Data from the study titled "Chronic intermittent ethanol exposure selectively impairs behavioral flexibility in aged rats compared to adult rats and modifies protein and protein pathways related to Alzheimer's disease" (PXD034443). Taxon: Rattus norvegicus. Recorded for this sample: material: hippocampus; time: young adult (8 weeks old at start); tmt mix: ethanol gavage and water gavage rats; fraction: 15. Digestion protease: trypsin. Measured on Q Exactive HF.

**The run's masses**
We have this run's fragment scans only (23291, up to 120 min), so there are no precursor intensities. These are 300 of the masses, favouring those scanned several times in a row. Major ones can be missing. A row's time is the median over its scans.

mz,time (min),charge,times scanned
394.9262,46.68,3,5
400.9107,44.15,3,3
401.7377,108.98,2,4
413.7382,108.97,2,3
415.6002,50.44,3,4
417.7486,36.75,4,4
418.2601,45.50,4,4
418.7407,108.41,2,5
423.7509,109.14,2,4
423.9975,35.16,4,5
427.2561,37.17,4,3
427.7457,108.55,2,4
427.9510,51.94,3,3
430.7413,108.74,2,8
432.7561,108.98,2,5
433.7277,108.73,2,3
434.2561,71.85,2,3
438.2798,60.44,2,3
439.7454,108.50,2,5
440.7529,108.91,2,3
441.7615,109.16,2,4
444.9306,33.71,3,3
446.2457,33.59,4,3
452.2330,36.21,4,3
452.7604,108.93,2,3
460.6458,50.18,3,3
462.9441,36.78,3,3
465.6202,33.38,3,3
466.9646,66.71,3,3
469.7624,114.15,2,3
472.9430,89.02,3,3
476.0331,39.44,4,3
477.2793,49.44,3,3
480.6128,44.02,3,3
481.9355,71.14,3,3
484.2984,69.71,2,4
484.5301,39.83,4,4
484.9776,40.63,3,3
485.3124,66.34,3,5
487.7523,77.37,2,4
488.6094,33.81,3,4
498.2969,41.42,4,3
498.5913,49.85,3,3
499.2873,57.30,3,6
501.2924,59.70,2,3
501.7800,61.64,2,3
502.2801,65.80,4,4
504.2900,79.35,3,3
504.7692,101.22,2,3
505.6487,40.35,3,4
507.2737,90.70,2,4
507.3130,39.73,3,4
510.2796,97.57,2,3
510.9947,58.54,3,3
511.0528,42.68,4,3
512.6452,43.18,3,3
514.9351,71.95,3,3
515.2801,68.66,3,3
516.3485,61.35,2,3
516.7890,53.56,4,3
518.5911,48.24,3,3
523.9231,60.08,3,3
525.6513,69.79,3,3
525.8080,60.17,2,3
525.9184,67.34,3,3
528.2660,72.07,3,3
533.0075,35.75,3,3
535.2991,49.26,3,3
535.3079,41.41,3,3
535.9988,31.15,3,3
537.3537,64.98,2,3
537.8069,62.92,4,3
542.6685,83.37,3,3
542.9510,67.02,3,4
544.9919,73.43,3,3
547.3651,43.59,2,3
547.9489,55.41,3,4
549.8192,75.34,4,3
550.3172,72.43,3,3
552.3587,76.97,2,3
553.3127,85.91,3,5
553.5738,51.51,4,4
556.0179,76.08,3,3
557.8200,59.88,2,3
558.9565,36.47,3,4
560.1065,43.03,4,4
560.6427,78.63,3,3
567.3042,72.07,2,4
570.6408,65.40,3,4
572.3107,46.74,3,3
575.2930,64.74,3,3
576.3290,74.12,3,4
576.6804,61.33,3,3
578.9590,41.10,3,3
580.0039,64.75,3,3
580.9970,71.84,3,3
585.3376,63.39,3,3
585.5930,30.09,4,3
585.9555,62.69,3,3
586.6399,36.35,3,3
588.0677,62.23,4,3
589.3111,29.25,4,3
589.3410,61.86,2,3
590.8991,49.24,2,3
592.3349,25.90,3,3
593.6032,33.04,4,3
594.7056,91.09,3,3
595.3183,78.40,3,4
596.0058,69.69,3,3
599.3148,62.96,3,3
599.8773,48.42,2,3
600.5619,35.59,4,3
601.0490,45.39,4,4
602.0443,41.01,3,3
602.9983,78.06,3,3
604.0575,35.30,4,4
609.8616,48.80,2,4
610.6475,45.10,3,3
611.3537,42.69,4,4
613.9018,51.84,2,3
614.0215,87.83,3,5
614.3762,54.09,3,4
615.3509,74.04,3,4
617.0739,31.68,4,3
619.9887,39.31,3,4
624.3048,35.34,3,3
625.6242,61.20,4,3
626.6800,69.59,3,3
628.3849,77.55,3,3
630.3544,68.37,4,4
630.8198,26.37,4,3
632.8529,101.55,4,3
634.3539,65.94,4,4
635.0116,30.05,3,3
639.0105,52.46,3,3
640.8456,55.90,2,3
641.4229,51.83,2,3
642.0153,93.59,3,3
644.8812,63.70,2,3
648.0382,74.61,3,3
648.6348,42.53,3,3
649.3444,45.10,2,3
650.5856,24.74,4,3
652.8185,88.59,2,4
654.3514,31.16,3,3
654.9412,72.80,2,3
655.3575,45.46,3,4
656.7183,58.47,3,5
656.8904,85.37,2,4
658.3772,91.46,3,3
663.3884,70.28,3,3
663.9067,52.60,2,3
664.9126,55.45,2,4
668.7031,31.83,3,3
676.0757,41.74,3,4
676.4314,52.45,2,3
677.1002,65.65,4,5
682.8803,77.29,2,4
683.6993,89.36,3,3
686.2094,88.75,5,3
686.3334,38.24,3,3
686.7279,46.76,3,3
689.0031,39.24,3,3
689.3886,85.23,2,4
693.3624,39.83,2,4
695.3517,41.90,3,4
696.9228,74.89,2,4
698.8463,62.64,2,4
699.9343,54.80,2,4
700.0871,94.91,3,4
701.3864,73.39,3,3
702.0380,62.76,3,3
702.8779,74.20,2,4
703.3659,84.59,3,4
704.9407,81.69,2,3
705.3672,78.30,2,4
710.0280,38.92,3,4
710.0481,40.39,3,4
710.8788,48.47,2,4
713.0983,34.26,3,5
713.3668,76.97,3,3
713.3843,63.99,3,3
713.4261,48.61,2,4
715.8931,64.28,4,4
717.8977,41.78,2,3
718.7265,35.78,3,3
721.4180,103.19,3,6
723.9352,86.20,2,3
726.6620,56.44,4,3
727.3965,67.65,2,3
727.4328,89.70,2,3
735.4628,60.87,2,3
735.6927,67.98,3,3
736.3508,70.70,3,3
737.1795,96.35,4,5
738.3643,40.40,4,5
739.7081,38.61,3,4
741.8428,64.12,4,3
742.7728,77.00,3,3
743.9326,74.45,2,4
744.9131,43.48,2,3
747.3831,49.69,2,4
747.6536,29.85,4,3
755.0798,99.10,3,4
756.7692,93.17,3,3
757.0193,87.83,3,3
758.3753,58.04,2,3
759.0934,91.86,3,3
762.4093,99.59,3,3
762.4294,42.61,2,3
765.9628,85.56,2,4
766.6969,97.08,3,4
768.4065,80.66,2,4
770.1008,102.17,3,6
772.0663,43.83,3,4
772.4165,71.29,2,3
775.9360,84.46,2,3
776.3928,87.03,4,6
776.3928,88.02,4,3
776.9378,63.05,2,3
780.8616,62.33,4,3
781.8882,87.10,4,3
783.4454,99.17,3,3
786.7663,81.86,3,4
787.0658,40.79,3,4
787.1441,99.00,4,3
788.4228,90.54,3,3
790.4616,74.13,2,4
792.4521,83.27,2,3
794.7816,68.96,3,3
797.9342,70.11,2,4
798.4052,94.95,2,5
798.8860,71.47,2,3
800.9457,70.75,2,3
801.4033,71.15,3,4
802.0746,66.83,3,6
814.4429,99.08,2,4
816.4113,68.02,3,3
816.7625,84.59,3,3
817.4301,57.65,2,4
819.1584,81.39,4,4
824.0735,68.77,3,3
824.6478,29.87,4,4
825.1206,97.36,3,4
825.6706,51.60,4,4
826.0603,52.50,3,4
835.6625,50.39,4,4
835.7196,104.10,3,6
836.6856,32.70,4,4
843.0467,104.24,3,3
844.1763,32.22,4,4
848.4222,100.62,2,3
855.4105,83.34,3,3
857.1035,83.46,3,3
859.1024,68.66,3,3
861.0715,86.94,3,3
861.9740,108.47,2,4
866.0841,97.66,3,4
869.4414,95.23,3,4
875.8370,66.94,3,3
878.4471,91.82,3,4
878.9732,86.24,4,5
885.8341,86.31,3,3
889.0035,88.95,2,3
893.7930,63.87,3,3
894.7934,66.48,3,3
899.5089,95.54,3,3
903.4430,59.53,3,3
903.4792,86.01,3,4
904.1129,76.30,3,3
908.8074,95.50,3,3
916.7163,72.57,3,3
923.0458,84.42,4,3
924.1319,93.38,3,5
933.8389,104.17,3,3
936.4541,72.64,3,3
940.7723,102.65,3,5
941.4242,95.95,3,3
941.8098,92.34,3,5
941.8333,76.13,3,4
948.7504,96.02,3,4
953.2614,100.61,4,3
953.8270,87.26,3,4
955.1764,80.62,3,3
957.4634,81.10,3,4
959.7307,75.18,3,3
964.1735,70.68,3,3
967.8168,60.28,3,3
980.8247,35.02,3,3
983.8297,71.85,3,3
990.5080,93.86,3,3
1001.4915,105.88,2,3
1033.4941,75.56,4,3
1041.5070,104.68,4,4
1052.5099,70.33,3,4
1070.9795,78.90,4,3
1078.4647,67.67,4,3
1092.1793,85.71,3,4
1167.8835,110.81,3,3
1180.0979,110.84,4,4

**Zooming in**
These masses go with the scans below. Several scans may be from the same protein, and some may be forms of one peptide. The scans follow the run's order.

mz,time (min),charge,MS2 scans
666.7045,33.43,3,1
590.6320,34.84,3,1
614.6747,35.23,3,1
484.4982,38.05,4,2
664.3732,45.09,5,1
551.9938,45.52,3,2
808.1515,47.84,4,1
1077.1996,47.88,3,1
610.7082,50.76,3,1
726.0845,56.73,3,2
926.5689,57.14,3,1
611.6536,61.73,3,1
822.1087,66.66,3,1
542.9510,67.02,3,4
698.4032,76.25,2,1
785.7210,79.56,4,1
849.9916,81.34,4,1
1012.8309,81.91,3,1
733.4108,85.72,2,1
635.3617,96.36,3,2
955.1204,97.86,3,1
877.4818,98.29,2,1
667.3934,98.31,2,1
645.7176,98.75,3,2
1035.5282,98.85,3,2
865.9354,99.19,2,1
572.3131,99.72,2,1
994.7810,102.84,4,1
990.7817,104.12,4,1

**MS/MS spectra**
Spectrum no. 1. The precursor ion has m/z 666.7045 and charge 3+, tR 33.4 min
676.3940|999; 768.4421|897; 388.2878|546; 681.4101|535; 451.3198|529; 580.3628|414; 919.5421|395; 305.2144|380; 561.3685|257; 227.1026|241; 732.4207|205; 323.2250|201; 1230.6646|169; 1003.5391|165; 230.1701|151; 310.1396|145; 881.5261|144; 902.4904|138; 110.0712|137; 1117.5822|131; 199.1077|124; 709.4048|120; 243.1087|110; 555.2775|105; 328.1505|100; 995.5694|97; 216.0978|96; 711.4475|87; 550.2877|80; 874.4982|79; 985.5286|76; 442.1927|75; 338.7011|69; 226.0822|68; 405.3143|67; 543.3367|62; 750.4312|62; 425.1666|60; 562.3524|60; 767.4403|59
Labelled peaks:
451.3198 → y1 +K[+304.2071]
580.3628 → y2 +E
681.4101 → y3 +T
768.4421 → y4 +S
881.5261 → y5 +L
995.5694 → y6 +N
561.3685 → b2 +K[+304.2071]Q
676.3940 → b3 +D
338.7011 → b3++
902.4904 → b5 +PE
1003.5391 → b6 +T
1117.5822 → b7 +N
1230.6646 → b8 +L
562.3524 → y2-H2O
750.4312 → y4-H2O
985.5286 → b6-H2O
550.2877 → b7-H2O++
405.3143 → a1
874.4982 → a5
199.1077 → internal-PE-CO
216.0978 → internal-TN
227.1026 → internal-PE
310.1396 → internal-PET-H2O
328.1505 → internal-PET
442.1927 → internal-PETN
555.2775 → internal-PETNL
305.2144 → tag ion
Rank 1: K[+304.2071]QDPETNLSTEK[+304.2071], probability 95%
Source protein: Kinesin-like protein KIF1B (Kif1b, O88658)

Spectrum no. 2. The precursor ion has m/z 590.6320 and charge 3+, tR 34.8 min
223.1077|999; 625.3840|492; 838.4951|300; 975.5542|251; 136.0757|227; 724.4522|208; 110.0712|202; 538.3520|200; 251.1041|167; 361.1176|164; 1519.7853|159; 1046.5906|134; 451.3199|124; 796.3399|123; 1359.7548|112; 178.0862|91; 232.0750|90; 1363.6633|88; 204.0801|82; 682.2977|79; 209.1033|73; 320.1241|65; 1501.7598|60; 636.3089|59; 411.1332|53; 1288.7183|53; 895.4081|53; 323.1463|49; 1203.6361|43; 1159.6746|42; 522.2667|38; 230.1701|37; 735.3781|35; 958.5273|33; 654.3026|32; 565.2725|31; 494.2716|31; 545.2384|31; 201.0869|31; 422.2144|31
Labelled peaks:
451.3199 → y1 +K[+304.2071]
538.3520 → y2 +S
625.3840 → y3 +S
724.4522 → y4 +V
838.4951 → y5 +N
975.5542 → y6 +H
1046.5906 → y7 +A
1159.6746 → y8 +I
1288.7183 → y9 +E
1359.7548 → y10 +A
1519.7853 → y11 +C[+57.0215]
251.1041 → b2 +SY
411.1332 → b3 +C[+57.0215]
958.5273 → y6-NH3
223.1077 → a2
201.0869 → internal-AE
204.0801 → internal-C[+57.0215]A-CO
209.1033 → internal-AH
232.0750 → internal-C[+57.0215]A
323.1463 → internal-AHN
361.1176 → internal-C[+57.0215]AE
422.2144 → internal-AHNV
110.0712 → imm H
136.0757 → imm Y
Rank 1: SYC[+57.0215]AEIAHNVSSK[+304.2071], probability 99%
Source protein: Large ribosomal subunit protein eL32 (Rpl32, P62912)

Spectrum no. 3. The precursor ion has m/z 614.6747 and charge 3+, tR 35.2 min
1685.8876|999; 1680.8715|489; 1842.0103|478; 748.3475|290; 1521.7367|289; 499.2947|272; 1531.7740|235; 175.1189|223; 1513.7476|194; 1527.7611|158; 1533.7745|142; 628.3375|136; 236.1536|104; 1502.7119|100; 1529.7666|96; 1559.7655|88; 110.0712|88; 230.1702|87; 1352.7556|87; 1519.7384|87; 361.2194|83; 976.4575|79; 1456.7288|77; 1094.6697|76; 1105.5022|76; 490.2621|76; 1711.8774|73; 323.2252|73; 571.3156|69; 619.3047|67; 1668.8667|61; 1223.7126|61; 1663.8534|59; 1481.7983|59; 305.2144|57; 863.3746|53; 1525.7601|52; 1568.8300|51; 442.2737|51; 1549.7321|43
Labelled peaks:
175.1189 → y1 +R
361.2194 → y3 +SV
490.2621 → y4 +E
619.3047 → y5 +E
748.3475 → y6 +E
863.3746 → y7 +D
976.4575 → y8 +L
1105.5022 → y9 +E
1094.6697 → b4
1223.7126 → b5 +E
1352.7556 → b6 +E
1481.7983 → b7 +E
1568.8300 → b8 +S
1842.0103 → precursor
305.2144 → tag ion
Rank 1: [+304.2071]-K[+304.2071]ELDEEESVR, probability 99%
Source protein: KIF-binding protein (Kifbp, Q4G074)

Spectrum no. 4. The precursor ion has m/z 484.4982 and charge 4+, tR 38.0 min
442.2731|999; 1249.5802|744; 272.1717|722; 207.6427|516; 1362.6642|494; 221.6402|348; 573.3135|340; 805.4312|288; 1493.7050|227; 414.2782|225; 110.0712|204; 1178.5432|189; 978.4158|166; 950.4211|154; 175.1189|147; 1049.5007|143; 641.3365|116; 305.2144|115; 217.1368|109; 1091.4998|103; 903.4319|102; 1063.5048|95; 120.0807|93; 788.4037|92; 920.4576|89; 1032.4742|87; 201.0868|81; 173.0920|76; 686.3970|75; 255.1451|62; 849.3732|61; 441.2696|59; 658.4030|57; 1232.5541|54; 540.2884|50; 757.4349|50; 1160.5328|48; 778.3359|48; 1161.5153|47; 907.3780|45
Labelled peaks:
175.1189 → y1 +R
272.1717 → y2 +P
805.4312 → y6
920.4576 → y7 +D
1049.5007 → y8 +E
1178.5432 → y9 +E
1249.5802 → y10 +A
1362.6642 → y11 +L
1493.7050 → y12 +M
442.2731 → b1 +[+304.2071]-H
221.6402 → b1++
573.3135 → b2 +M
686.3970 → b3 +L
757.4349 → b4 +A
255.1451 → y2-NH3
540.2884 → y4-NH3
641.3365 → y5-NH3
788.4037 → y6-NH3
903.4319 → y7-NH3
1032.4742 → y8-NH3
1160.5328 → y9-H2O
1161.5153 → y9-NH3
1232.5541 → y10-NH3
414.2782 → a1
658.4030 → a3
173.0920 → internal-AE-CO
201.0868 → internal-AE
110.0712 → imm H
120.0807 → imm F
305.2144 → tag ion
Rank 1: [+304.2071]-HMLAEEDFTREPR, probability 99%
Source protein: Disks large homolog 3 (Dlg3, Q62936)

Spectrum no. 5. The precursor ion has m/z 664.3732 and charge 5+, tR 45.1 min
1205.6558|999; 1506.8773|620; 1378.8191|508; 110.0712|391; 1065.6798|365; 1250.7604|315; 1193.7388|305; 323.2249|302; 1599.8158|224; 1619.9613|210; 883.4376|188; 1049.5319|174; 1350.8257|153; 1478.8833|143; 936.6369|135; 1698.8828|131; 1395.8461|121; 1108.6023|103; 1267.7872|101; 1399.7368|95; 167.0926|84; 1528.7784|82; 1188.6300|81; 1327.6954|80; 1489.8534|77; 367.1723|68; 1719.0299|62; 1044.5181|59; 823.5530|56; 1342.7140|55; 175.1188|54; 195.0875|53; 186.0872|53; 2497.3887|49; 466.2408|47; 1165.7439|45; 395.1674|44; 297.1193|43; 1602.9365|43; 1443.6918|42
Labelled peaks: no ion series assigned
Rank 1: no confident match

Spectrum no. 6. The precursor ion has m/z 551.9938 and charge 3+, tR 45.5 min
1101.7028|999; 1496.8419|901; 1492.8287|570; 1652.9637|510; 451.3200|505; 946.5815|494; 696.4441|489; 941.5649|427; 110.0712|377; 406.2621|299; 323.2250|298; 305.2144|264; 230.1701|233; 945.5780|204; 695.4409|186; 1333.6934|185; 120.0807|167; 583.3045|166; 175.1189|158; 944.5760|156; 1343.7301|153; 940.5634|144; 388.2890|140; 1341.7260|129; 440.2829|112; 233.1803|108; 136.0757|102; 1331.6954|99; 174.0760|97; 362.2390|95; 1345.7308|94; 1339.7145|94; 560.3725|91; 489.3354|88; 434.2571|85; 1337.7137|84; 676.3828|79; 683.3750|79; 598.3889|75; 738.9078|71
Labelled peaks:
451.3200 → y1 +K[+304.2071]
434.2571 → b1 +[+304.2071]-E
676.3828 → b3 +LE
406.2621 → a1
305.2144 → tag ion
Rank 1: [+304.2071]-ELEEELRK[+304.2071], probability 25%; anything else, probability 75%
Source protein: C-Jun-amino-terminal kinase-interacting protein 4 (Spag9, A0A0G2K6E8), if the peptide is right

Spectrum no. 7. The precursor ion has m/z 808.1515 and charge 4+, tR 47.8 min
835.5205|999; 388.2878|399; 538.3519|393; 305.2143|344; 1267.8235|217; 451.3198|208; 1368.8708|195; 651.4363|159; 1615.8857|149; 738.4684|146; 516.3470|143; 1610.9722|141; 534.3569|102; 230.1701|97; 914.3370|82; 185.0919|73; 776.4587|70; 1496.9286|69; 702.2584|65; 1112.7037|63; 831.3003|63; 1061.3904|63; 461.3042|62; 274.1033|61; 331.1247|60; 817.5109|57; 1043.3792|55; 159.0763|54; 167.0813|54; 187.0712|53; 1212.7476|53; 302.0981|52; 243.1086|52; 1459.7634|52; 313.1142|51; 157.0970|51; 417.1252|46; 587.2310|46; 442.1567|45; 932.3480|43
Labelled peaks:
451.3198 → y1 +K[+304.2071]
538.3519 → y2 +S
651.4363 → y3 +L
738.4684 → y4 +S
835.5205 → y5 +P
1267.8235 → y6 +K[+304.2071]
1368.8708 → y7 +T
1496.9286 → y8 +Q
1610.9722 → y9 +N
587.2310 → b6
702.2584 → b7 +D
831.3003 → b8 +E
932.3480 → b9 +T
1061.3904 → b10 +E
817.5109 → y5-H2O
914.3370 → b9-H2O
1043.3792 → b10-H2O
157.0970 → internal-PS-CO
159.0763 → internal-GT
167.0813 → internal-PS-H2O
185.0919 → internal-PS
187.0712 → internal-GE
243.1086 → internal-NQ
274.1033 → internal-TGD
302.0981 → internal-DGE
331.1247 → internal-GTGD
417.1252 → internal-DGED
516.3470 → internal-TK[+304.2071]-H2O
534.3569 → internal-TK[+304.2071]
776.4587 → internal-NQTK[+304.2071]
305.2143 → tag ion
Rank 1: IGDGEDDETEEGTGDVNQTK[+304.2071]PSLSK[+304.2071], probability 99%
Source protein: C-Jun-amino-terminal kinase-interacting protein 3 (Mapk8ip3, E9PSK7)

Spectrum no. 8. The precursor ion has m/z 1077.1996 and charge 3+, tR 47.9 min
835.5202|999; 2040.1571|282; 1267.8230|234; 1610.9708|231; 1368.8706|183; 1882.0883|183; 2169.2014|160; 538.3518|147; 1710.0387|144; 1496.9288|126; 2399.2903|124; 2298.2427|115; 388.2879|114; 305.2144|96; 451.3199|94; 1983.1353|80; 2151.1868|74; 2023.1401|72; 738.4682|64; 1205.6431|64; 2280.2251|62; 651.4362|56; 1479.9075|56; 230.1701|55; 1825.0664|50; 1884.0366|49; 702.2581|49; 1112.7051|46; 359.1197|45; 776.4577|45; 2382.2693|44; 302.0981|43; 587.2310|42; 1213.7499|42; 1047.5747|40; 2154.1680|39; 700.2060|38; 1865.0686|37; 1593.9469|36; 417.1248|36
The same neutral mass as scan 7, at another charge and at about the same time. Recurring here: scan 7's y2, y3, y4, y5, y6, y7, y8 and y9.
Labelled peaks:
451.3199 → y1 +K[+304.2071]
538.3518 → y2 +S
651.4362 → y3 +L
738.4682 → y4 +S
835.5202 → y5 +P
1267.8230 → y6 +K[+304.2071]
1368.8706 → y7 +T
1496.9288 → y8 +Q
1610.9708 → y9 +N
1710.0387 → y10 +V
1825.0664 → y11 +D
1882.0883 → y12 +G
1983.1353 → y13 +T
2040.1571 → y14 +G
2169.2014 → y15 +E
2298.2427 → y16 +E
2399.2903 → y17 +T
587.2310 → b6
702.2581 → b7 +D
1479.9075 → y8-NH3
1593.9469 → y9-NH3
1865.0686 → y12-NH3
2023.1401 → y14-NH3
2151.1868 → y15-H2O
2280.2251 → y16-H2O
2382.2693 → y17-NH3
302.0981 → internal-DGE
359.1197 → internal-GDGE
417.1248 → internal-DGED
776.4577 → internal-NQTK[+304.2071]
305.2144 → tag ion
Rank 1: IGDGEDDETEEGTGDVNQTK[+304.2071]PSLSK[+304.2071], probability 99%
Source protein: C-Jun-amino-terminal kinase-interacting protein 3 (Mapk8ip3, E9PSK7)

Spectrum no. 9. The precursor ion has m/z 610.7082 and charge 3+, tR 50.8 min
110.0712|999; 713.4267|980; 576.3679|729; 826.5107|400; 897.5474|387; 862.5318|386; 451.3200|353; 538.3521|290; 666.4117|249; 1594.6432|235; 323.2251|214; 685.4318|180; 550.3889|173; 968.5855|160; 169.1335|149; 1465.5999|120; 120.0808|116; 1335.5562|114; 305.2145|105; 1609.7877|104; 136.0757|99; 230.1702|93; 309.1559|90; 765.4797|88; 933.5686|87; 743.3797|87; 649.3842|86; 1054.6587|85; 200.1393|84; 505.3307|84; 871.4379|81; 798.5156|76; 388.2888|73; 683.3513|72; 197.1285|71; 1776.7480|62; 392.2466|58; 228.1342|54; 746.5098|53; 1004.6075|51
Labelled peaks:
451.3200 → y1 +K[+304.2071]
538.3521 → y2 +S
666.4117 → y3 +Q
765.4797 → y4 +V
862.5318 → y5 +P
933.5686 → y6 +A
1004.6075 → y7 +A
392.2466 → b1 +[+304.2071]-S
505.3307 → b2 +L
576.3679 → b3 +A
713.4267 → b4 +H
826.5107 → b5 +L
897.5474 → b6 +A
968.5855 → b7 +A
649.3842 → y3-NH3
685.4318 → a4
798.5156 → a5
169.1335 → internal-PV-CO
197.1285 → internal-PV
200.1393 → internal-VQ-CO
228.1342 → internal-VQ
110.0712 → imm H
305.2145 → tag ion
Rank 1: [+304.2071]-SLAHLAAPVQSK[+304.2071], probability 99%
Source protein: Golgin subfamily A member 2 (Golga2, Q62839)

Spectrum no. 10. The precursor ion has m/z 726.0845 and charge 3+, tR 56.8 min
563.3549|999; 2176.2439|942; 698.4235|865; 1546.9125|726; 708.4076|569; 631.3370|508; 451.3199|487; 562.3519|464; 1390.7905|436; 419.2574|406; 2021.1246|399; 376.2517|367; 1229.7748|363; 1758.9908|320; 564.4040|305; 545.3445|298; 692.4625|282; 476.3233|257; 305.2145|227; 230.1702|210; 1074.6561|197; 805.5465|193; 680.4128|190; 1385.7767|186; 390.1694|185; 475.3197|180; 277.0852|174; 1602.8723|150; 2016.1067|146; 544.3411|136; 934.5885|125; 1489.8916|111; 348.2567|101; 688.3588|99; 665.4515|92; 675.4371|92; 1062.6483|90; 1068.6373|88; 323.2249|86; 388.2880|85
Labelled peaks: no ion series assigned
Rank 1: no reliable match

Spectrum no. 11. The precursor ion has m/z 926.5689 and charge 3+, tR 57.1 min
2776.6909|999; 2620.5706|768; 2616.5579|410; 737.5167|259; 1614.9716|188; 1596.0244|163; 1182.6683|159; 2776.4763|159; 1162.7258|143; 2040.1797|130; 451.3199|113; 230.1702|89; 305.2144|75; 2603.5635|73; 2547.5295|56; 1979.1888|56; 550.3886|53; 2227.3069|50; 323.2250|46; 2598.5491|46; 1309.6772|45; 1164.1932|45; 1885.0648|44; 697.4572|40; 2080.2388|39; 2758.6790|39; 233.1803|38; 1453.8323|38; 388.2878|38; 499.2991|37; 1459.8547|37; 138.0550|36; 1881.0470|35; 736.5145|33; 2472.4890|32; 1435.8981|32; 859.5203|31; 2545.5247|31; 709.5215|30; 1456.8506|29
Labelled peaks:
451.3199 → y1 +K[+304.2071]
550.3886 → y2 +V
697.4572 → y3 +F
1182.6683 → y8
1614.9716 → y9 +K[+304.2071]
737.5167 → b1 +[+304.2071]-K[+304.2071]
1596.0244 → b6
1164.1932 → b13++
709.5215 → a1
859.5203 → internal-PTLDK[+304.2071]
305.2144 → tag ion
Rank 1: [+304.2071]-K[+304.2071]PTLDK[+304.2071]PSAETFVK[+304.2071], probability 90%
Source protein: Very-long-chain 3-oxoacyl-CoA reductase (Hsd17b12, Q6P7R8)

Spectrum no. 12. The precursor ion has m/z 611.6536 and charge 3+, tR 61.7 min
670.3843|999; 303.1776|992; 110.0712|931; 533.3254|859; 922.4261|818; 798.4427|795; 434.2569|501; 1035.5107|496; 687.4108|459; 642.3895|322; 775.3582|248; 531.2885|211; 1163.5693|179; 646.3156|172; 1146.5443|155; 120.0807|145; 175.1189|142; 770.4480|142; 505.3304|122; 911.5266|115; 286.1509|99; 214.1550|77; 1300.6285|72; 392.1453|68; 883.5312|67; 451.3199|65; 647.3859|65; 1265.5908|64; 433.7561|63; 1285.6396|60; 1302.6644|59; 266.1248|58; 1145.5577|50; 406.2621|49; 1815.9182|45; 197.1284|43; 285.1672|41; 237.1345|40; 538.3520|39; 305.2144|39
Labelled peaks:
175.1189 → y1 +R
303.1776 → y2 +Q
531.2885 → y4 +LD
646.3156 → y5 +D
775.3582 → y6 +E
922.4261 → y7 +F
1035.5107 → y8 +I
1163.5693 → y9 +Q
1300.6285 → y10 +H
434.2569 → b1 +[+304.2071]-E
533.3254 → b2 +V
670.3843 → b3 +H
798.4427 → b4 +Q
911.5266 → b5 +I
1302.6644 → b8 +FED
285.1672 → y2-H2O
286.1509 → y2-NH3
1145.5577 → y9-H2O
1146.5443 → y9-NH3
1285.6396 → b8-NH3
406.2621 → a1
505.3304 → a2
642.3895 → a3
770.4480 → a4
883.5312 → a5
237.1345 → internal-VH
266.1248 → internal-HQ
392.1453 → internal-FED
110.0712 → imm H
120.0807 → imm F
305.2144 → tag ion
Rank 1: [+304.2071]-EVHQIFEDLDQR, probability 99%
Source protein: Ribosomal protein S6 kinase delta-1 (Rps6kc1, A0A0G2KB60)

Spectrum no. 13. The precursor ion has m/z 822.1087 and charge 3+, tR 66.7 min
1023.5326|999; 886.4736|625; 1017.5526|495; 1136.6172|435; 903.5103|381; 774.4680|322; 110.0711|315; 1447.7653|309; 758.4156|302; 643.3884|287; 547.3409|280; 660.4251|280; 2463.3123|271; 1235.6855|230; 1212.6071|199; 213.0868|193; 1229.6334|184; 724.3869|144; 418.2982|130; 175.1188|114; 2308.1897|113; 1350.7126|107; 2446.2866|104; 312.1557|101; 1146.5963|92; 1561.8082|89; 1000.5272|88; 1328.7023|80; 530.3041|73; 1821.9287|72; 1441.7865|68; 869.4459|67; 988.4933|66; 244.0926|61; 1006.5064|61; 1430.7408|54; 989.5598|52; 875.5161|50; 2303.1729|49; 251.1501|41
Labelled peaks:
175.1188 → y1 +R
530.3041 → y4 +QQV
643.3884 → y5 +I
758.4156 → y6 +D
886.4736 → y7 +Q
1023.5326 → y8 +H
1136.6172 → y9 +L
1235.6855 → y10 +V
1350.7126 → y11 +D
1447.7653 → y12 +P
724.3869 → y12++
1561.8082 → y13 +N
418.2982 → b1 +[+304.2071]-L
547.3409 → b2 +E
660.4251 → b3 +L
774.4680 → b4 +N
903.5103 → b5 +E
1017.5526 → b6 +N
1229.6334 → b8 +PD
1328.7023 → b9 +V
1441.7865 → b10 +L
1821.9287 → b13 +HQD
869.4459 → y7-NH3
1006.5064 → y8-NH3
1430.7408 → y12-NH3
1000.5272 → b6-NH3
1212.6071 → b8-NH3
875.5161 → a5
989.5598 → a6
213.0868 → internal-PD
244.0926 → internal-NE
251.1501 → internal-LH
312.1557 → internal-PDV
110.0711 → imm H
Rank 1: [+304.2071]-LELNENPDVLHQDIQQVR, probability 99%
Source protein: Clavesin-1 (Clvs1, A6JFQ6)

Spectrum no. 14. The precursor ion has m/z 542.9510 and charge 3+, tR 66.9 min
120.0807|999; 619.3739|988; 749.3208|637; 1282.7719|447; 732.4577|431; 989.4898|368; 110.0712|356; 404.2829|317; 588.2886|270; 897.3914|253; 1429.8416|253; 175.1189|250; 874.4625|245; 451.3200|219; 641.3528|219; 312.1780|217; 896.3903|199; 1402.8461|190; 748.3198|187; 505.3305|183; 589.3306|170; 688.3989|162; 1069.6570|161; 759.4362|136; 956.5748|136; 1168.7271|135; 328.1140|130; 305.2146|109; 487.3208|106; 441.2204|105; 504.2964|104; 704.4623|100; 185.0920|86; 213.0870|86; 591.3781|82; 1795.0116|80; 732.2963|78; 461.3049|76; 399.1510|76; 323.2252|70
Labelled peaks:
175.1189 → y1 +R
312.1780 → y2 +H
441.2204 → y3 +E
588.2886 → y4 +F
748.3198 → y5 +C[+57.0215]
404.2829 → b1 +[+304.2071]-V
505.3305 → b2 +T
619.3739 → b3 +N
732.4577 → b4 +L
487.3208 → b2-H2O
591.3781 → a3
704.4623 → a4
110.0712 → imm H
120.0807 → imm F
305.2146 → tag ion
Rank 1: [+304.2071]-VTNLFC[+57.0215]FEHR, probability 99%
Source protein: Zinc finger protein-like 1 (Zfpl1, A6HZD4)

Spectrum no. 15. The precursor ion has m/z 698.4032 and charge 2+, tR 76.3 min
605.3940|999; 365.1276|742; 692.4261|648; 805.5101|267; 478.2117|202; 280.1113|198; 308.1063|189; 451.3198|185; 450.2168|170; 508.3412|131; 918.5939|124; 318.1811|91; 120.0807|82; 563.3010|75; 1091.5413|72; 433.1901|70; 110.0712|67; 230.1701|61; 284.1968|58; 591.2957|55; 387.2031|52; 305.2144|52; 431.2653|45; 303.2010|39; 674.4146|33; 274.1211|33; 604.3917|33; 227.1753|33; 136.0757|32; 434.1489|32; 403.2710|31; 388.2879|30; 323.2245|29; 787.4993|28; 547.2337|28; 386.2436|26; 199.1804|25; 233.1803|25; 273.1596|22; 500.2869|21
Labelled peaks:
451.3198 → y1 +K[+304.2071]
508.3412 → y2 +G
605.3940 → y3 +P
692.4261 → y4 +S
805.5101 → y5 +L
918.5939 → y6 +L
308.1063 → b2 +C[+57.0215]F
365.1276 → b3 +G
478.2117 → b4 +L
591.2957 → b5 +L
674.4146 → y4-H2O
787.4993 → y5-H2O
280.1113 → a2
450.2168 → a4
563.3010 → a5
199.1804 → internal-LL-CO
227.1753 → internal-LL
284.1968 → internal-GLL
318.1811 → internal-FGL
431.2653 → internal-FGLL
120.0807 → imm F
305.2144 → tag ion
Rank 1: C[+57.0215]FGLLLSPGK[+304.2071], probability 99%
Source protein: RAB GTPase activating protein 1 (Rabgap1, D3ZX42)

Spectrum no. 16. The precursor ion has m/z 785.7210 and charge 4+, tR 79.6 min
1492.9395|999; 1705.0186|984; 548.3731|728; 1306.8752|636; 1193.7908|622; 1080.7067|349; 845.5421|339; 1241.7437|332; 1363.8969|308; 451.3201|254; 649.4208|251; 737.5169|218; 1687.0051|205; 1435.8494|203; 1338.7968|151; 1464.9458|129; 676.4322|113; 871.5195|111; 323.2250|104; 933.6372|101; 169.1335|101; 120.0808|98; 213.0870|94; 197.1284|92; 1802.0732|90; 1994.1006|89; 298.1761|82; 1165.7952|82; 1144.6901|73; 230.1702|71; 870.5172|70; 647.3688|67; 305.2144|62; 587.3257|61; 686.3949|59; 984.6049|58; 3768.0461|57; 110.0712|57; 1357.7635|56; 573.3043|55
Labelled peaks:
451.3201 → y1 +K[+304.2071]
548.3731 → y2 +P
649.4208 → y3 +T
845.5421 → y5 +PV
1144.6901 → y8 +PTT
1241.7437 → y9 +P
1338.7968 → y10 +P
1435.8494 → y11 +P
737.5169 → b1 +[+304.2071]-K[+304.2071]
933.6372 → b3 +PV
1080.7067 → b4 +F
1193.7908 → b5 +I
1306.8752 → b6 +L
1363.8969 → b7 +G
1492.9395 → b8 +E
1705.0186 → b10 +PD
1802.0732 → b11 +P
1687.0051 → b10-H2O
1165.7952 → a5
1464.9458 → a8
169.1335 → internal-PV-CO
197.1284 → internal-PV
213.0870 → internal-PD
298.1761 → internal-TPV
120.0808 → imm F
305.2144 → tag ion
Rank 1: [+304.2071]-K[+304.2071]PVFILGEPDPPPPTTPVTPK[+304.2071], probability 99%
Source protein: non-specific serine/threonine protein kinase (Mast3, A0A8I6A5R8)

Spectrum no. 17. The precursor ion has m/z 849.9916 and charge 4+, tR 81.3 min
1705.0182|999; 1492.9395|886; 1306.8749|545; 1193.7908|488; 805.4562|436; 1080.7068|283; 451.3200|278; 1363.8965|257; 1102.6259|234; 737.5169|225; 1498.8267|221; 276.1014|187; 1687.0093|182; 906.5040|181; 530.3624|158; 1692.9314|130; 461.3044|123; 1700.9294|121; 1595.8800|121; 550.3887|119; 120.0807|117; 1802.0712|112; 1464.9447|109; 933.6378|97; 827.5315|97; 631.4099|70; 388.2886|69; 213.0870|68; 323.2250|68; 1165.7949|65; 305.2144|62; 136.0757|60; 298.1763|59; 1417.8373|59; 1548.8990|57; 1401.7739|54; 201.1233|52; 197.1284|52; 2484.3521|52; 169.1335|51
Relative to scan 16, the neutral mass is about 257.08 Da heavier. Shared peaks include scan 16's b3, b4, b5, b6, b7, b8, b10 and b11. Moved by the same mass: scan 16's y2 to 805.4562 (y4 here), y3 to 906.5040 (y5 here), y5 to 1102.6259 (y7 here), y8 to 1401.7739 (y10 here), y9 to 1498.8267 (y11 here).
Labelled peaks:
276.1014 → y2 +PC[+57.0215]
805.4562 → y4 +PK[+304.2071]
906.5040 → y5 +T
1102.6259 → y7 +PV
1401.7739 → y10 +PTT
1498.8267 → y11 +P
1595.8800 → y12 +P
1692.9314 → y13 +P
737.5169 → b1 +[+304.2071]-K[+304.2071]
933.6378 → b3 +PV
1080.7068 → b4 +F
1193.7908 → b5 +I
1306.8749 → b6 +L
1363.8965 → b7 +G
1492.9395 → b8 +E
1705.0182 → b10 +PD
1802.0712 → b11 +P
1687.0093 → b10-H2O
1165.7949 → a5
1464.9447 → a8
169.1335 → internal-PV-CO
197.1284 → internal-PV
201.1233 → internal-VT
213.0870 → internal-PD
298.1763 → internal-TPV
530.3624 → internal-PK[+304.2071]
631.4099 → internal-TPK[+304.2071]
827.5315 → internal-PVTPK[+304.2071]
120.0807 → imm F
305.2144 → tag ion
Rank 1: [+304.2071]-K[+304.2071]PVFILGEPDPPPPTTPVTPK[+304.2071]PC[+57.0215], probability 99%
Source protein: non-specific serine/threonine protein kinase (Mast3, A0A8I6A5R8)

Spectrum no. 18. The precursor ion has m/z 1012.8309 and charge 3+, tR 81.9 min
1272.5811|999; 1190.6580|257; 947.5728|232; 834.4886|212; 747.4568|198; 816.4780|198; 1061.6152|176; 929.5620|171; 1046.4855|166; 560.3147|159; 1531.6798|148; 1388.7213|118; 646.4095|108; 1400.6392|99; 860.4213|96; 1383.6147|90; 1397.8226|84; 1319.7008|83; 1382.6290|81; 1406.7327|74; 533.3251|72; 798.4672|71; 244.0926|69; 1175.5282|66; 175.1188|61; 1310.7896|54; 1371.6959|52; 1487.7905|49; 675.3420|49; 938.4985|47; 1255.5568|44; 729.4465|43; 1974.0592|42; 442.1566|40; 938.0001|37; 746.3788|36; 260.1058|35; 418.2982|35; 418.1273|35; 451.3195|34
Labelled peaks:
175.1188 → y1 +R
560.3147 → y5
675.3420 → y6 +D
746.3788 → y7 +A
860.4213 → y8 +N
1046.4855 → y10 +GE
1175.5282 → y11 +E
1272.5811 → y12 +P
1400.6392 → y13 +Q
1531.6798 → y14 +M
418.2982 → b1 +[+304.2071]-L
533.3251 → b2 +D
646.4095 → b3 +L
747.4568 → b4 +T
834.4886 → b5 +S
947.5728 → b6 +L
1061.6152 → b7 +N
1190.6580 → b8 +E
1319.7008 → b9 +E
1406.7327 → b10 +S
1255.5568 → y12-NH3
1382.6290 → y13-H2O
1383.6147 → y13-NH3
729.4465 → b4-H2O
816.4780 → b5-H2O
929.5620 → b6-H2O
1388.7213 → b10-H2O
1487.7905 → b11-H2O
244.0926 → internal-NE
260.1058 → internal-MQ
Rank 1: [+304.2071]-LDLTSLNEESVMQPEGENADSQAVR, probability 99%
Source protein: Ribosomal protein S6 kinase delta-1 (Rps6kc1, A0A0G2KB60)

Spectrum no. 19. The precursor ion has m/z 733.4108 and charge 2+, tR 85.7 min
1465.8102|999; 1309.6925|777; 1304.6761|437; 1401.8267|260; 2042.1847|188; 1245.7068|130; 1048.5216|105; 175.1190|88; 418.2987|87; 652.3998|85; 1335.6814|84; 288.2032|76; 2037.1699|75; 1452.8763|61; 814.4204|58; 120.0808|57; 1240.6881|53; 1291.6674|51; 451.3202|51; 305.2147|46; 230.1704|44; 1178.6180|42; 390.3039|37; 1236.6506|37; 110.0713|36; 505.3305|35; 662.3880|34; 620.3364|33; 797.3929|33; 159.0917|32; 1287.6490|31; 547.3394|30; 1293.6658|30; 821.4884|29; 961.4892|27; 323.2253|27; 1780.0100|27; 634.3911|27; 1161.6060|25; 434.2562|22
Labelled peaks:
175.1190 → y1 +R
288.2032 → y2 +I
814.4204 → y6
961.4892 → y7 +F
1048.5216 → y8 +S
418.2987 → b1 +[+304.2071]-I
505.3305 → b2 +S
652.3998 → b3 +F
1178.6180 → b7
797.3929 → y6-NH3
634.3911 → b3-H2O
390.3039 → a1
1465.8102 → precursor
120.0808 → imm F
159.0917 → imm W
305.2147 → tag ion
Rank 1: [+304.2071]-ISFPWNEIR, probability 99%
Source protein: Merlin (Nf2, Q63648)

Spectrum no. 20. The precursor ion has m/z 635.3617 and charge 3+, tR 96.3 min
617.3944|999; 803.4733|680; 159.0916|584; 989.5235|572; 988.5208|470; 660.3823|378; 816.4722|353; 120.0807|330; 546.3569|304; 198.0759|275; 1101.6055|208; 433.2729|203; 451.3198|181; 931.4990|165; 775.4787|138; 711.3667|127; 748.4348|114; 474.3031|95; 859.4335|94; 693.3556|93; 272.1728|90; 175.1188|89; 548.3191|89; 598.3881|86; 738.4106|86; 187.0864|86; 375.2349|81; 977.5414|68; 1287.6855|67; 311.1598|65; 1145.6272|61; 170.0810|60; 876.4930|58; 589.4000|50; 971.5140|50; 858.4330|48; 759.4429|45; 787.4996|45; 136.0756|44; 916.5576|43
Labelled peaks:
175.1188 → y1 +R
375.2349 → y3 +SI
474.3031 → y4 +V
660.3823 → y5 +W
816.4722 → y7 +GV
931.4990 → y8 +D
988.5208 → y9 +G
1101.6055 → y10 +I
1287.6855 → y11 +W
433.2729 → b1 +[+304.2071]-Q
546.3569 → b2 +L
617.3944 → b3 +A
803.4733 → b4 +W
916.5576 → b5 +I
1145.6272 → b8 +GDG
589.4000 → a3
775.4787 → a4
159.0916 → imm W
989.5235 → y9 iso1
Rank 1: [+304.2071]-QLAWIGDGVWVSIR, probability 99%
Source protein: C-Jun-amino-terminal kinase-interacting protein 3 (Mapk8ip3, E9PSK7)

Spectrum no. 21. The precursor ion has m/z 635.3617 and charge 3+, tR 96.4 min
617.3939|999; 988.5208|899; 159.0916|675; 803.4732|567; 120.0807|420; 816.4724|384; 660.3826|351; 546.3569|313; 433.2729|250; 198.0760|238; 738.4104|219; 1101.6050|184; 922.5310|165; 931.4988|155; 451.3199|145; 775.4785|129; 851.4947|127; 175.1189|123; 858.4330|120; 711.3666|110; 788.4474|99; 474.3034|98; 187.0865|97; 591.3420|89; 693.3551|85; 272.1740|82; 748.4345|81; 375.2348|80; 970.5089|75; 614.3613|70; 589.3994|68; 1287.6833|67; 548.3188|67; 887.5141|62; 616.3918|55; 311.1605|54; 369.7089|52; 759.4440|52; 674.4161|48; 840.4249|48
The same precursor as scan 20 and at about the same time. Recurring here: that scan's y3, y4, y5, y7, y8, y9, y10 and y11.
Labelled peaks:
175.1189 → y1 +R
375.2348 → y3 +SI
474.3034 → y4 +V
660.3826 → y5 +W
759.4440 → y6 +V
816.4724 → y7 +G
931.4988 → y8 +D
988.5208 → y9 +G
1101.6050 → y10 +I
1287.6833 → y11 +W
433.2729 → b1 +[+304.2071]-Q
546.3569 → b2 +L
617.3939 → b3 +A
803.4732 → b4 +W
970.5089 → y9-H2O
589.3994 → a3
775.4785 → a4
159.0916 → imm W
Rank 1: [+304.2071]-QLAWIGDGVWVSIR, probability 99%
Source protein: C-Jun-amino-terminal kinase-interacting protein 3 (Mapk8ip3, E9PSK7)

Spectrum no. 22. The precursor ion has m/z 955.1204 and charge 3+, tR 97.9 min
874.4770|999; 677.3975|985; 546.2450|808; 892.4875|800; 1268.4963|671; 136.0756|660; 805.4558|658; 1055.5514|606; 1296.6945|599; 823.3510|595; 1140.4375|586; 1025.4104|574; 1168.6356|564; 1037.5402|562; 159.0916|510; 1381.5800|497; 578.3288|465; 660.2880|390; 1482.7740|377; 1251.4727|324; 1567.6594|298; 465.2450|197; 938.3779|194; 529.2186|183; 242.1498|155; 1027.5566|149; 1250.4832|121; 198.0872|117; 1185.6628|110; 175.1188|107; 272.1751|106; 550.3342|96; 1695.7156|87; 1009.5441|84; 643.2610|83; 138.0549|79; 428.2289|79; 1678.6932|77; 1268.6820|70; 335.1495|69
Labelled peaks:
175.1188 → y1 +R
335.1495 → y2 +C[+57.0215]
546.2450 → y4 +PN
660.2880 → y5 +N
823.3510 → y6 +Y
938.3779 → y7 +D
1025.4104 → y8 +S
1140.4375 → y9 +D
1268.4963 → y10 +Q
1381.5800 → y11 +L
1567.6594 → y12 +W
1695.7156 → y13 +Q
465.2450 → b1 +[+304.2071]-C[+57.0215]
578.3288 → b2 +I
677.3975 → b3 +V
805.4558 → b4 +Q
892.4875 → b5 +S
1055.5514 → b6 +Y
1168.6356 → b7 +L
1296.6945 → b8 +Q
1482.7740 → b9 +W
529.2186 → y4-NH3
643.2610 → y5-NH3
1250.4832 → y10-H2O
1251.4727 → y10-NH3
1678.6932 → y13-NH3
874.4770 → b5-H2O
1037.5402 → b6-H2O
550.3342 → a2
1027.5566 → a6
242.1498 → internal-LQ
428.2289 → internal-LQW
136.0756 → imm Y
159.0916 → imm W
Rank 1: [+304.2071]-C[+57.0215]IVQSYLQWLQDSDYNPNC[+57.0215]R, probability 99%
Source protein: Zinc finger protein-like 1 (Zfpl1, A6HZD4)

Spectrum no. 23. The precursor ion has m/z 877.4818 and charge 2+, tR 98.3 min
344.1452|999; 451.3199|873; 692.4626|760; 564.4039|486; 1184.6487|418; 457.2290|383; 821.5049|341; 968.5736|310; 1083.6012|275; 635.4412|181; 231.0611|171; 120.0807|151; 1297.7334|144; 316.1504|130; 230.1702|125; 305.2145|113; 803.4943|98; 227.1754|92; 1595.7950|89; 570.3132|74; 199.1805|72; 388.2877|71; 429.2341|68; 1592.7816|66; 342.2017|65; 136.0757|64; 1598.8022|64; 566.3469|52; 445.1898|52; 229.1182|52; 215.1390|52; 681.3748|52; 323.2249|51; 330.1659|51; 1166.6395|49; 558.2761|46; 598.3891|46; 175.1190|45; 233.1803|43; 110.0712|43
Labelled peaks:
451.3199 → y1 +K[+304.2071]
564.4039 → y2 +L
635.4412 → y3 +A
692.4626 → y4 +G
821.5049 → y5 +E
968.5736 → y6 +F
1083.6012 → y7 +D
1184.6487 → y8 +T
1297.7334 → y9 +L
231.0611 → b2 +DD
344.1452 → b3 +L
457.2290 → b4 +L
570.3132 → b5 +L
803.4943 → y5-H2O
1166.6395 → y8-H2O
316.1504 → a3
429.2341 → a4
199.1805 → internal-LL-CO
215.1390 → internal-LT
227.1754 → internal-LL
229.1182 → internal-DL
330.1659 → internal-LTD
342.2017 → internal-DLL
120.0807 → imm F
305.2145 → tag ion
Rank 1: DDLLLTDFEGALK[+304.2071], probability 99%
Source protein: RAB GTPase activating protein 1 (Rabgap1, D3ZX42)

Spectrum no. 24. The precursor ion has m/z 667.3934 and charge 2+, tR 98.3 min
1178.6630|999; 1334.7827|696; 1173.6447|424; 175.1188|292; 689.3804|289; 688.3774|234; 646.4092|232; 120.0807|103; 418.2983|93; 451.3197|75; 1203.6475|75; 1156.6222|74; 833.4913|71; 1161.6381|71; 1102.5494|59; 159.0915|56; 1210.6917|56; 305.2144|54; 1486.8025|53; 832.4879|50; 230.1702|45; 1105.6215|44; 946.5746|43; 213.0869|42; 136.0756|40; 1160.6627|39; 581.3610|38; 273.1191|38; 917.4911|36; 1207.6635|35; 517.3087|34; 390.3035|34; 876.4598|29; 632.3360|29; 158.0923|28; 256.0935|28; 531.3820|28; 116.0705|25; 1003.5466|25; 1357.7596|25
Labelled peaks:
175.1188 → y1 +R
688.3774 → y5
418.2983 → b1 +[+304.2071]-L
531.3820 → b2 +L
646.4092 → b3 +D
832.4879 → b4 +W
158.0923 → y1-NH3
273.1191 → y2-NH3
390.3035 → a1
159.0915 → imm W
305.2144 → tag ion
Rank 1: [+304.2071]-LLDWLVDR, probability 99%
Source protein: CDK5 regulatory subunit-associated protein 3 (Cdk5rap3, Q9JLH7)

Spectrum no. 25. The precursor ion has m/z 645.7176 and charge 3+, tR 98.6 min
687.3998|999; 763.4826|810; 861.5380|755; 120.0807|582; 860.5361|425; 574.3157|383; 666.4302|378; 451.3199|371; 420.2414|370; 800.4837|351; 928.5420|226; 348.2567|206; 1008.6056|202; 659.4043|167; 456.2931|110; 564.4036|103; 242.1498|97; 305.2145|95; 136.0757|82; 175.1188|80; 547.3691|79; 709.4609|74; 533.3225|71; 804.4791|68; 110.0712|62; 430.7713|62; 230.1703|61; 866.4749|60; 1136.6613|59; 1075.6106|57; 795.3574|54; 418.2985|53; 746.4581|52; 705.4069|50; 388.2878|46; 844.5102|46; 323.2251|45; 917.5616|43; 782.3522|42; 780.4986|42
Labelled peaks:
175.1188 → y1 +R
456.2931 → y4 +PAL
666.4302 → y6 +PL
763.4826 → y7 +P
860.5361 → y8 +P
430.7713 → y8++
420.2414 → b1 +[+304.2071]-D
574.3157 → b3 +PG
687.3998 → b4 +L
800.4837 → b5 +L
928.5420 → b6 +Q
1075.6106 → b7 +F
746.4581 → y7-NH3
659.4043 → a4
242.1498 → internal-LQ
120.0807 → imm F
305.2145 → tag ion
Rank 1: [+304.2071]-DPGLLQFPPPLPALR, probability 99%
Source protein: Delta(14)-sterol reductase LBR (Lbr, O08984)

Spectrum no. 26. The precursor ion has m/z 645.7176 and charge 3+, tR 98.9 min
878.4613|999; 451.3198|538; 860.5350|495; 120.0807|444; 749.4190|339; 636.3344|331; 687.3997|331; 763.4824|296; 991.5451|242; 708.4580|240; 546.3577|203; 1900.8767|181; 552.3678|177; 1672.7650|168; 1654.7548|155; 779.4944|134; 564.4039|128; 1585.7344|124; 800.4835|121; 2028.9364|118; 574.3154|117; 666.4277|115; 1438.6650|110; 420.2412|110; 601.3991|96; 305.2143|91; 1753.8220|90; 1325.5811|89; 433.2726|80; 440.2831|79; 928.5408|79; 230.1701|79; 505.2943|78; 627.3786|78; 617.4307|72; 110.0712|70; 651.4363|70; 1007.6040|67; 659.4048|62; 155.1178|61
Same precursor as scan 25 and at about the same time. Recurring here: that scan's b1, b3, b4, b5, b6, y6, y7 and y8.
Labelled peaks:
666.4277 → y6
763.4824 → y7 +P
860.5350 → y8 +P
1007.6040 → y9 +F
420.2412 → b1 +[+304.2071]-D
574.3154 → b3 +PG
687.3997 → b4 +L
800.4835 → b5 +L
928.5408 → b6 +Q
659.4048 → a4
120.0807 → imm F
305.2143 → tag ion
Rank 1: [+304.2071]-DPGLLQFPPPLPALR, probability 99%
Source protein: Delta(14)-sterol reductase LBR (Lbr, O08984)

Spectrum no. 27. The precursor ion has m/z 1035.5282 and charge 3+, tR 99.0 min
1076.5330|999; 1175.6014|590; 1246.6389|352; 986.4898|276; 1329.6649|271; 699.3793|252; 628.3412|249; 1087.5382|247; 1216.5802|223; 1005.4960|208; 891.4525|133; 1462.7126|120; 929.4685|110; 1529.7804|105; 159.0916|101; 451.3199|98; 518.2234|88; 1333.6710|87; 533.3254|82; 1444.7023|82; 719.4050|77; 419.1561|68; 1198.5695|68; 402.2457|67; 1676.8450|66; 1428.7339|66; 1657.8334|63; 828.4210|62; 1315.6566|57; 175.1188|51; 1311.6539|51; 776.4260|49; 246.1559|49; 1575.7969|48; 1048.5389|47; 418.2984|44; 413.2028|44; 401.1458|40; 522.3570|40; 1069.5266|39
Labelled peaks:
175.1188 → y1 +R
246.1559 → y2 +A
402.2457 → y4 +GV
628.3412 → y6 +PE
699.3793 → y7 +A
828.4210 → y8 +E
929.4685 → y9 +T
986.4898 → y10 +G
1087.5382 → y11 +T
1216.5802 → y12 +E
1329.6649 → y13 +L
1428.7339 → y14 +V
1529.7804 → y15 +T
418.2984 → b1 +[+304.2071]-I
533.3254 → b2 +D
719.4050 → b3 +W
776.4260 → b4 +G
891.4525 → b5 +D
1005.4960 → b6 +N
1076.5330 → b7 +A
1175.6014 → b8 +V
1246.6389 → b9 +A
1333.6710 → b10 +S
1462.7126 → b11 +E
1575.7969 → b12 +I
1676.8450 → b13 +T
1069.5266 → y11-H2O
1198.5695 → y12-H2O
1311.6539 → y13-H2O
1315.6566 → b10-H2O
1444.7023 → b11-H2O
1048.5389 → a7
159.0916 → imm W
Rank 1: [+304.2071]-IDWGDNAVASEITVLETGTEAPEGVAR, probability 99%
Source protein: CDK5 regulatory subunit-associated protein 3 (Cdk5rap3, Q9JLH7)

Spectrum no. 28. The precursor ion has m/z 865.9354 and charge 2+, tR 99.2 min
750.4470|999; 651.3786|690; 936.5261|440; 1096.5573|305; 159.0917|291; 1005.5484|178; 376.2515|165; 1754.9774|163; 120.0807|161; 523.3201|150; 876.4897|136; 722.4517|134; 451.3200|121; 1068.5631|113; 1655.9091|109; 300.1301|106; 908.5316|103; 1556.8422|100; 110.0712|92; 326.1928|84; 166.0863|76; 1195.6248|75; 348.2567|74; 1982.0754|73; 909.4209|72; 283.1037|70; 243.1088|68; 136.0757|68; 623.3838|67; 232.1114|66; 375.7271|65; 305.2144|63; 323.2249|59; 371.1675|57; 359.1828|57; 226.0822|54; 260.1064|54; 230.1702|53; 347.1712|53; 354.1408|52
Labelled peaks:
166.0863 → y1 +F
376.2515 → b1 +[+304.2071]-A
523.3201 → b2 +F
651.3786 → b3 +Q
750.4470 → b4 +V
936.5261 → b5 +W
1096.5573 → b6 +C[+57.0215]
1195.6248 → b7 +V
347.1712 → y3-H2O
348.2567 → a1
623.3838 → a3
722.4517 → a4
908.5316 → a5
1068.5631 → a6
232.1114 → internal-C[+57.0215]V-CO
243.1088 → internal-NQ
260.1064 → internal-C[+57.0215]V
300.1301 → internal-GNQ
371.1675 → internal-GNQA
120.0807 → imm F
159.0917 → imm W
305.2144 → tag ion
Rank 1: [+304.2071]-AFQVWC[+57.0215]VGNQAF, probability 99%
Source protein: Very-long-chain 3-oxoacyl-CoA reductase (Hsd17b12, Q6P7R8)

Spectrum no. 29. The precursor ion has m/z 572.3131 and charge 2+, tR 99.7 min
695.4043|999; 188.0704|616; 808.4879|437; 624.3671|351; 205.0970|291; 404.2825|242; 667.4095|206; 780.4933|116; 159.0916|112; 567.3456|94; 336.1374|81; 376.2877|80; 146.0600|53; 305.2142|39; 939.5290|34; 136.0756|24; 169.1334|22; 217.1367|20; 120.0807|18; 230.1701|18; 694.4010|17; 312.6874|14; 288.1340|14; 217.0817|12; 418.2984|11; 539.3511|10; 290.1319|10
Labelled peaks:
205.0970 → y1 +W
336.1374 → y2 +M
404.2825 → b1 +[+304.2071]-V
567.3456 → b2 +Y
624.3671 → b3 +G
695.4043 → b4 +A
808.4879 → b5 +L
939.5290 → b6 +M
376.2877 → a1
539.3511 → a2
667.4095 → a4
780.4933 → a5
136.0756 → imm Y
159.0916 → imm W
305.2142 → tag ion
Rank 1: [+304.2071]-VYGALMW, probability 99%
Source protein: EH domain-containing protein 1 (Ehd1, Q641Z6) (or a close relative)

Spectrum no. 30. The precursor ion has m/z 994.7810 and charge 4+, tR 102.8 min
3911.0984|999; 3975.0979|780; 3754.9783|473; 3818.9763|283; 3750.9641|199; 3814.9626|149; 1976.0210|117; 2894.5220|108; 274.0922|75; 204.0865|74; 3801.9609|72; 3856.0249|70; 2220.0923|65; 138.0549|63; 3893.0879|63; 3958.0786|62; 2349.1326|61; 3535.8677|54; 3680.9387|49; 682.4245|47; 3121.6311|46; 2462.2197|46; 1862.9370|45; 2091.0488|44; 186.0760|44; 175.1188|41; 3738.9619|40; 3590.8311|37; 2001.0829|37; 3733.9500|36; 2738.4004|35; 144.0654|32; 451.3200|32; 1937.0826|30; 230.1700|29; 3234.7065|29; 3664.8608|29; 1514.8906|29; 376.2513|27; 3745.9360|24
Labelled peaks:
175.1188 → y1 +R
682.4245 → y6
1862.9370 → y18
1976.0210 → y19 +I
2091.0488 → y20 +D
2220.0923 → y21 +E
2349.1326 → y22 +E
2462.2197 → y23 +L
2894.5220 → y24 +K[+304.2071]
376.2513 → b1 +[+304.2071]-A
1514.8906 → b8
2001.0829 → b12
3801.9609 → b30
1937.0826 → b12-CH4SO
Rank 1: [+304.2071]-AFAM[+15.9949]IIDK[+304.2071]LEEDISSSMTNSTAASRPPVTLR, probability 90%
Source protein: Poly(rC) binding protein 2 (Pcbp2, A0A8I6AP00)

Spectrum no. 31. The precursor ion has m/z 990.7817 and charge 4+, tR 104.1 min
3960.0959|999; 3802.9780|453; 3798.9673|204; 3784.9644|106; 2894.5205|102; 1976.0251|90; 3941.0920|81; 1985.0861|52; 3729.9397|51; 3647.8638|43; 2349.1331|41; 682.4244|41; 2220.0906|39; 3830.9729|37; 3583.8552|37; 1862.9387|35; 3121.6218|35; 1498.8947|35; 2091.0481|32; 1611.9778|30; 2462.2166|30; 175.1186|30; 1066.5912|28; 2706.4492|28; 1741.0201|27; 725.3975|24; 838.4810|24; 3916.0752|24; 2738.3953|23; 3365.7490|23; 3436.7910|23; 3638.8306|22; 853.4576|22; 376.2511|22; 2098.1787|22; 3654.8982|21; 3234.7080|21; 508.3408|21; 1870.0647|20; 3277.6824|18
Compared with scan 30, this peptide measures about 16.00 Da lighter. Recurring here: that scan's y6, y18, y19, y20, y21, y22, y23 and y24. Shifted by that mass: scan 30's b8 to 1498.8947, b12 to 1985.0861.
Labelled peaks:
175.1186 → y1 +R
682.4244 → y6
1862.9387 → y18
1976.0251 → y19 +I
2091.0481 → y20 +D
2220.0906 → y21 +E
2349.1331 → y22 +E
2462.2166 → y23 +L
2894.5205 → y24 +K[+304.2071]
376.2511 → b1 +[+304.2071]-A
725.3975 → b4 +FAM
838.4810 → b5 +I
1066.5912 → b7 +ID
1498.8947 → b8 +K[+304.2071]
1611.9778 → b9 +L
1741.0201 → b10 +E
1870.0647 → b11 +E
1985.0861 → b12 +D
2098.1787 → b13 +I
3654.8982 → b29-H2O
3960.0959 → precursor
Rank 1: [+304.2071]-AFAMIIDK[+304.2071]LEEDISSSMTNSTAASRPPVTLR, probability 90%
Source protein: Poly(rC) binding protein 2 (Pcbp2, A0A8I6AP00)

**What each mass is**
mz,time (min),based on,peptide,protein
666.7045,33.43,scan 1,K[+304.2071]QDPETNLSTEK[+304.2071],Kif1b
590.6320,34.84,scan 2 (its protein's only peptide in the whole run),SYC[+57.0215]AEIAHNVSSK[+304.2071],Rpl32 (rests on one peptide)
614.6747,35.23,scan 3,[+304.2071]-K[+304.2071]ELDEEESVR,Kifbp
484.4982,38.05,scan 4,[+304.2071]-HMLAEEDFTREPR,Dlg3
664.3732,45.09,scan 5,not assigned,-
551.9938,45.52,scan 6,[+304.2071]-ELEEELRK[+304.2071] (only a guess),"Spag9, if the peptide is right"
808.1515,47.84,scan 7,IGDGEDDETEEGTGDVNQTK[+304.2071]PSLSK[+304.2071],Mapk8ip3
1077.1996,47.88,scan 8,IGDGEDDETEEGTGDVNQTK[+304.2071]PSLSK[+304.2071],Mapk8ip3
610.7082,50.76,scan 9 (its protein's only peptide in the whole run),[+304.2071]-SLAHLAAPVQSK[+304.2071],Golga2 (rests on one peptide)
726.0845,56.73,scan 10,not assigned,-
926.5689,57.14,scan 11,[+304.2071]-K[+304.2071]PTLDK[+304.2071]PSAETFVK[+304.2071],Hsd17b12
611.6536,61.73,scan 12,[+304.2071]-EVHQIFEDLDQR,Rps6kc1
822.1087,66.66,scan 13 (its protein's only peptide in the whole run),[+304.2071]-LELNENPDVLHQDIQQVR,Clvs1 (rests on one peptide)
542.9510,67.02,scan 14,[+304.2071]-VTNLFC[+57.0215]FEHR,Zfpl1
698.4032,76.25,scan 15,C[+57.0215]FGLLLSPGK[+304.2071],Rabgap1
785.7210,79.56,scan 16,[+304.2071]-K[+304.2071]PVFILGEPDPPPPTTPVTPK[+304.2071],Mast3
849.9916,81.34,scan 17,[+304.2071]-K[+304.2071]PVFILGEPDPPPPTTPVTPK[+304.2071]PC[+57.0215],Mast3
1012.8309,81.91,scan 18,[+304.2071]-LDLTSLNEESVMQPEGENADSQAVR,Rps6kc1
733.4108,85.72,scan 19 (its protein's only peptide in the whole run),[+304.2071]-ISFPWNEIR,Nf2 (rests on one peptide)
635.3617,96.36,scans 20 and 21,[+304.2071]-QLAWIGDGVWVSIR,Mapk8ip3
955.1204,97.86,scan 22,[+304.2071]-C[+57.0215]IVQSYLQWLQDSDYNPNC[+57.0215]R,Zfpl1
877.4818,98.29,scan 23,DDLLLTDFEGALK[+304.2071],Rabgap1
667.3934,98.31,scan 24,[+304.2071]-LLDWLVDR,Cdk5rap3
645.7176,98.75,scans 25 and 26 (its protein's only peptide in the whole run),[+304.2071]-DPGLLQFPPPLPALR,Lbr (rests on one peptide)
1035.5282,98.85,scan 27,[+304.2071]-IDWGDNAVASEITVLETGTEAPEGVAR,Cdk5rap3
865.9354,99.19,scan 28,[+304.2071]-AFQVWC[+57.0215]VGNQAF,Hsd17b12
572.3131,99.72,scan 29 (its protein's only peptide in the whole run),[+304.2071]-VYGALMW,Ehd1 (or a close relative) (rests on one peptide)
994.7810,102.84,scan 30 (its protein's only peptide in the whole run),[+304.2071]-AFAM[+15.9949]IIDK[+304.2071]LEEDISSSMTNSTAASRPPVTLR,Pcbp2 (rests on one peptide)
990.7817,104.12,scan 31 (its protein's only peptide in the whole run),[+304.2071]-AFAMIIDK[+304.2071]LEEDISSSMTNSTAASRPPVTLR,Pcbp2 (rests on one peptide)

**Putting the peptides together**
- Scans 7, 8, 20 and 21: 2 peptides of C-Jun-amino-terminal kinase-interacting protein 3 (Mapk8ip3, E9PSK7). These scans cover residues 1079-1092 and 1282-1306 of its 1322 residues.
- Scans 11 and 28: 2 peptides of Very-long-chain 3-oxoacyl-CoA reductase (Hsd17b12, Q6P7R8). These scans cover residues 33-44 and 244-257 of its 312 residues.
- Scans 12 and 18: 2 peptides of Ribosomal protein S6 kinase delta-1 (Rps6kc1, A0A0G2KB60). These scans cover residues 523-547 and 860-871 of its 1045 residues.
- Scans 14 and 22: 2 peptides of Zinc finger protein-like 1 (Zfpl1, A6HZD4). These scans cover residues 11-20 and 35-54 of its 310 residues.
- Scans 15 and 23: 2 peptides of RAB GTPase activating protein 1 (Rabgap1, D3ZX42). These scans cover residues 342-351 and 765-777 of its 1065 residues.
- Scans 16 and 17: 2 peptides of non-specific serine/threonine protein kinase (Mast3, A0A8I6A5R8). These scans cover residues 837-859 of its 1330 residues.
- Scans 24 and 27: 2 peptides of CDK5 regulatory subunit-associated protein 3 (Cdk5rap3, Q9JLH7). These scans cover residues 16-23 and 308-334 of its 504 residues.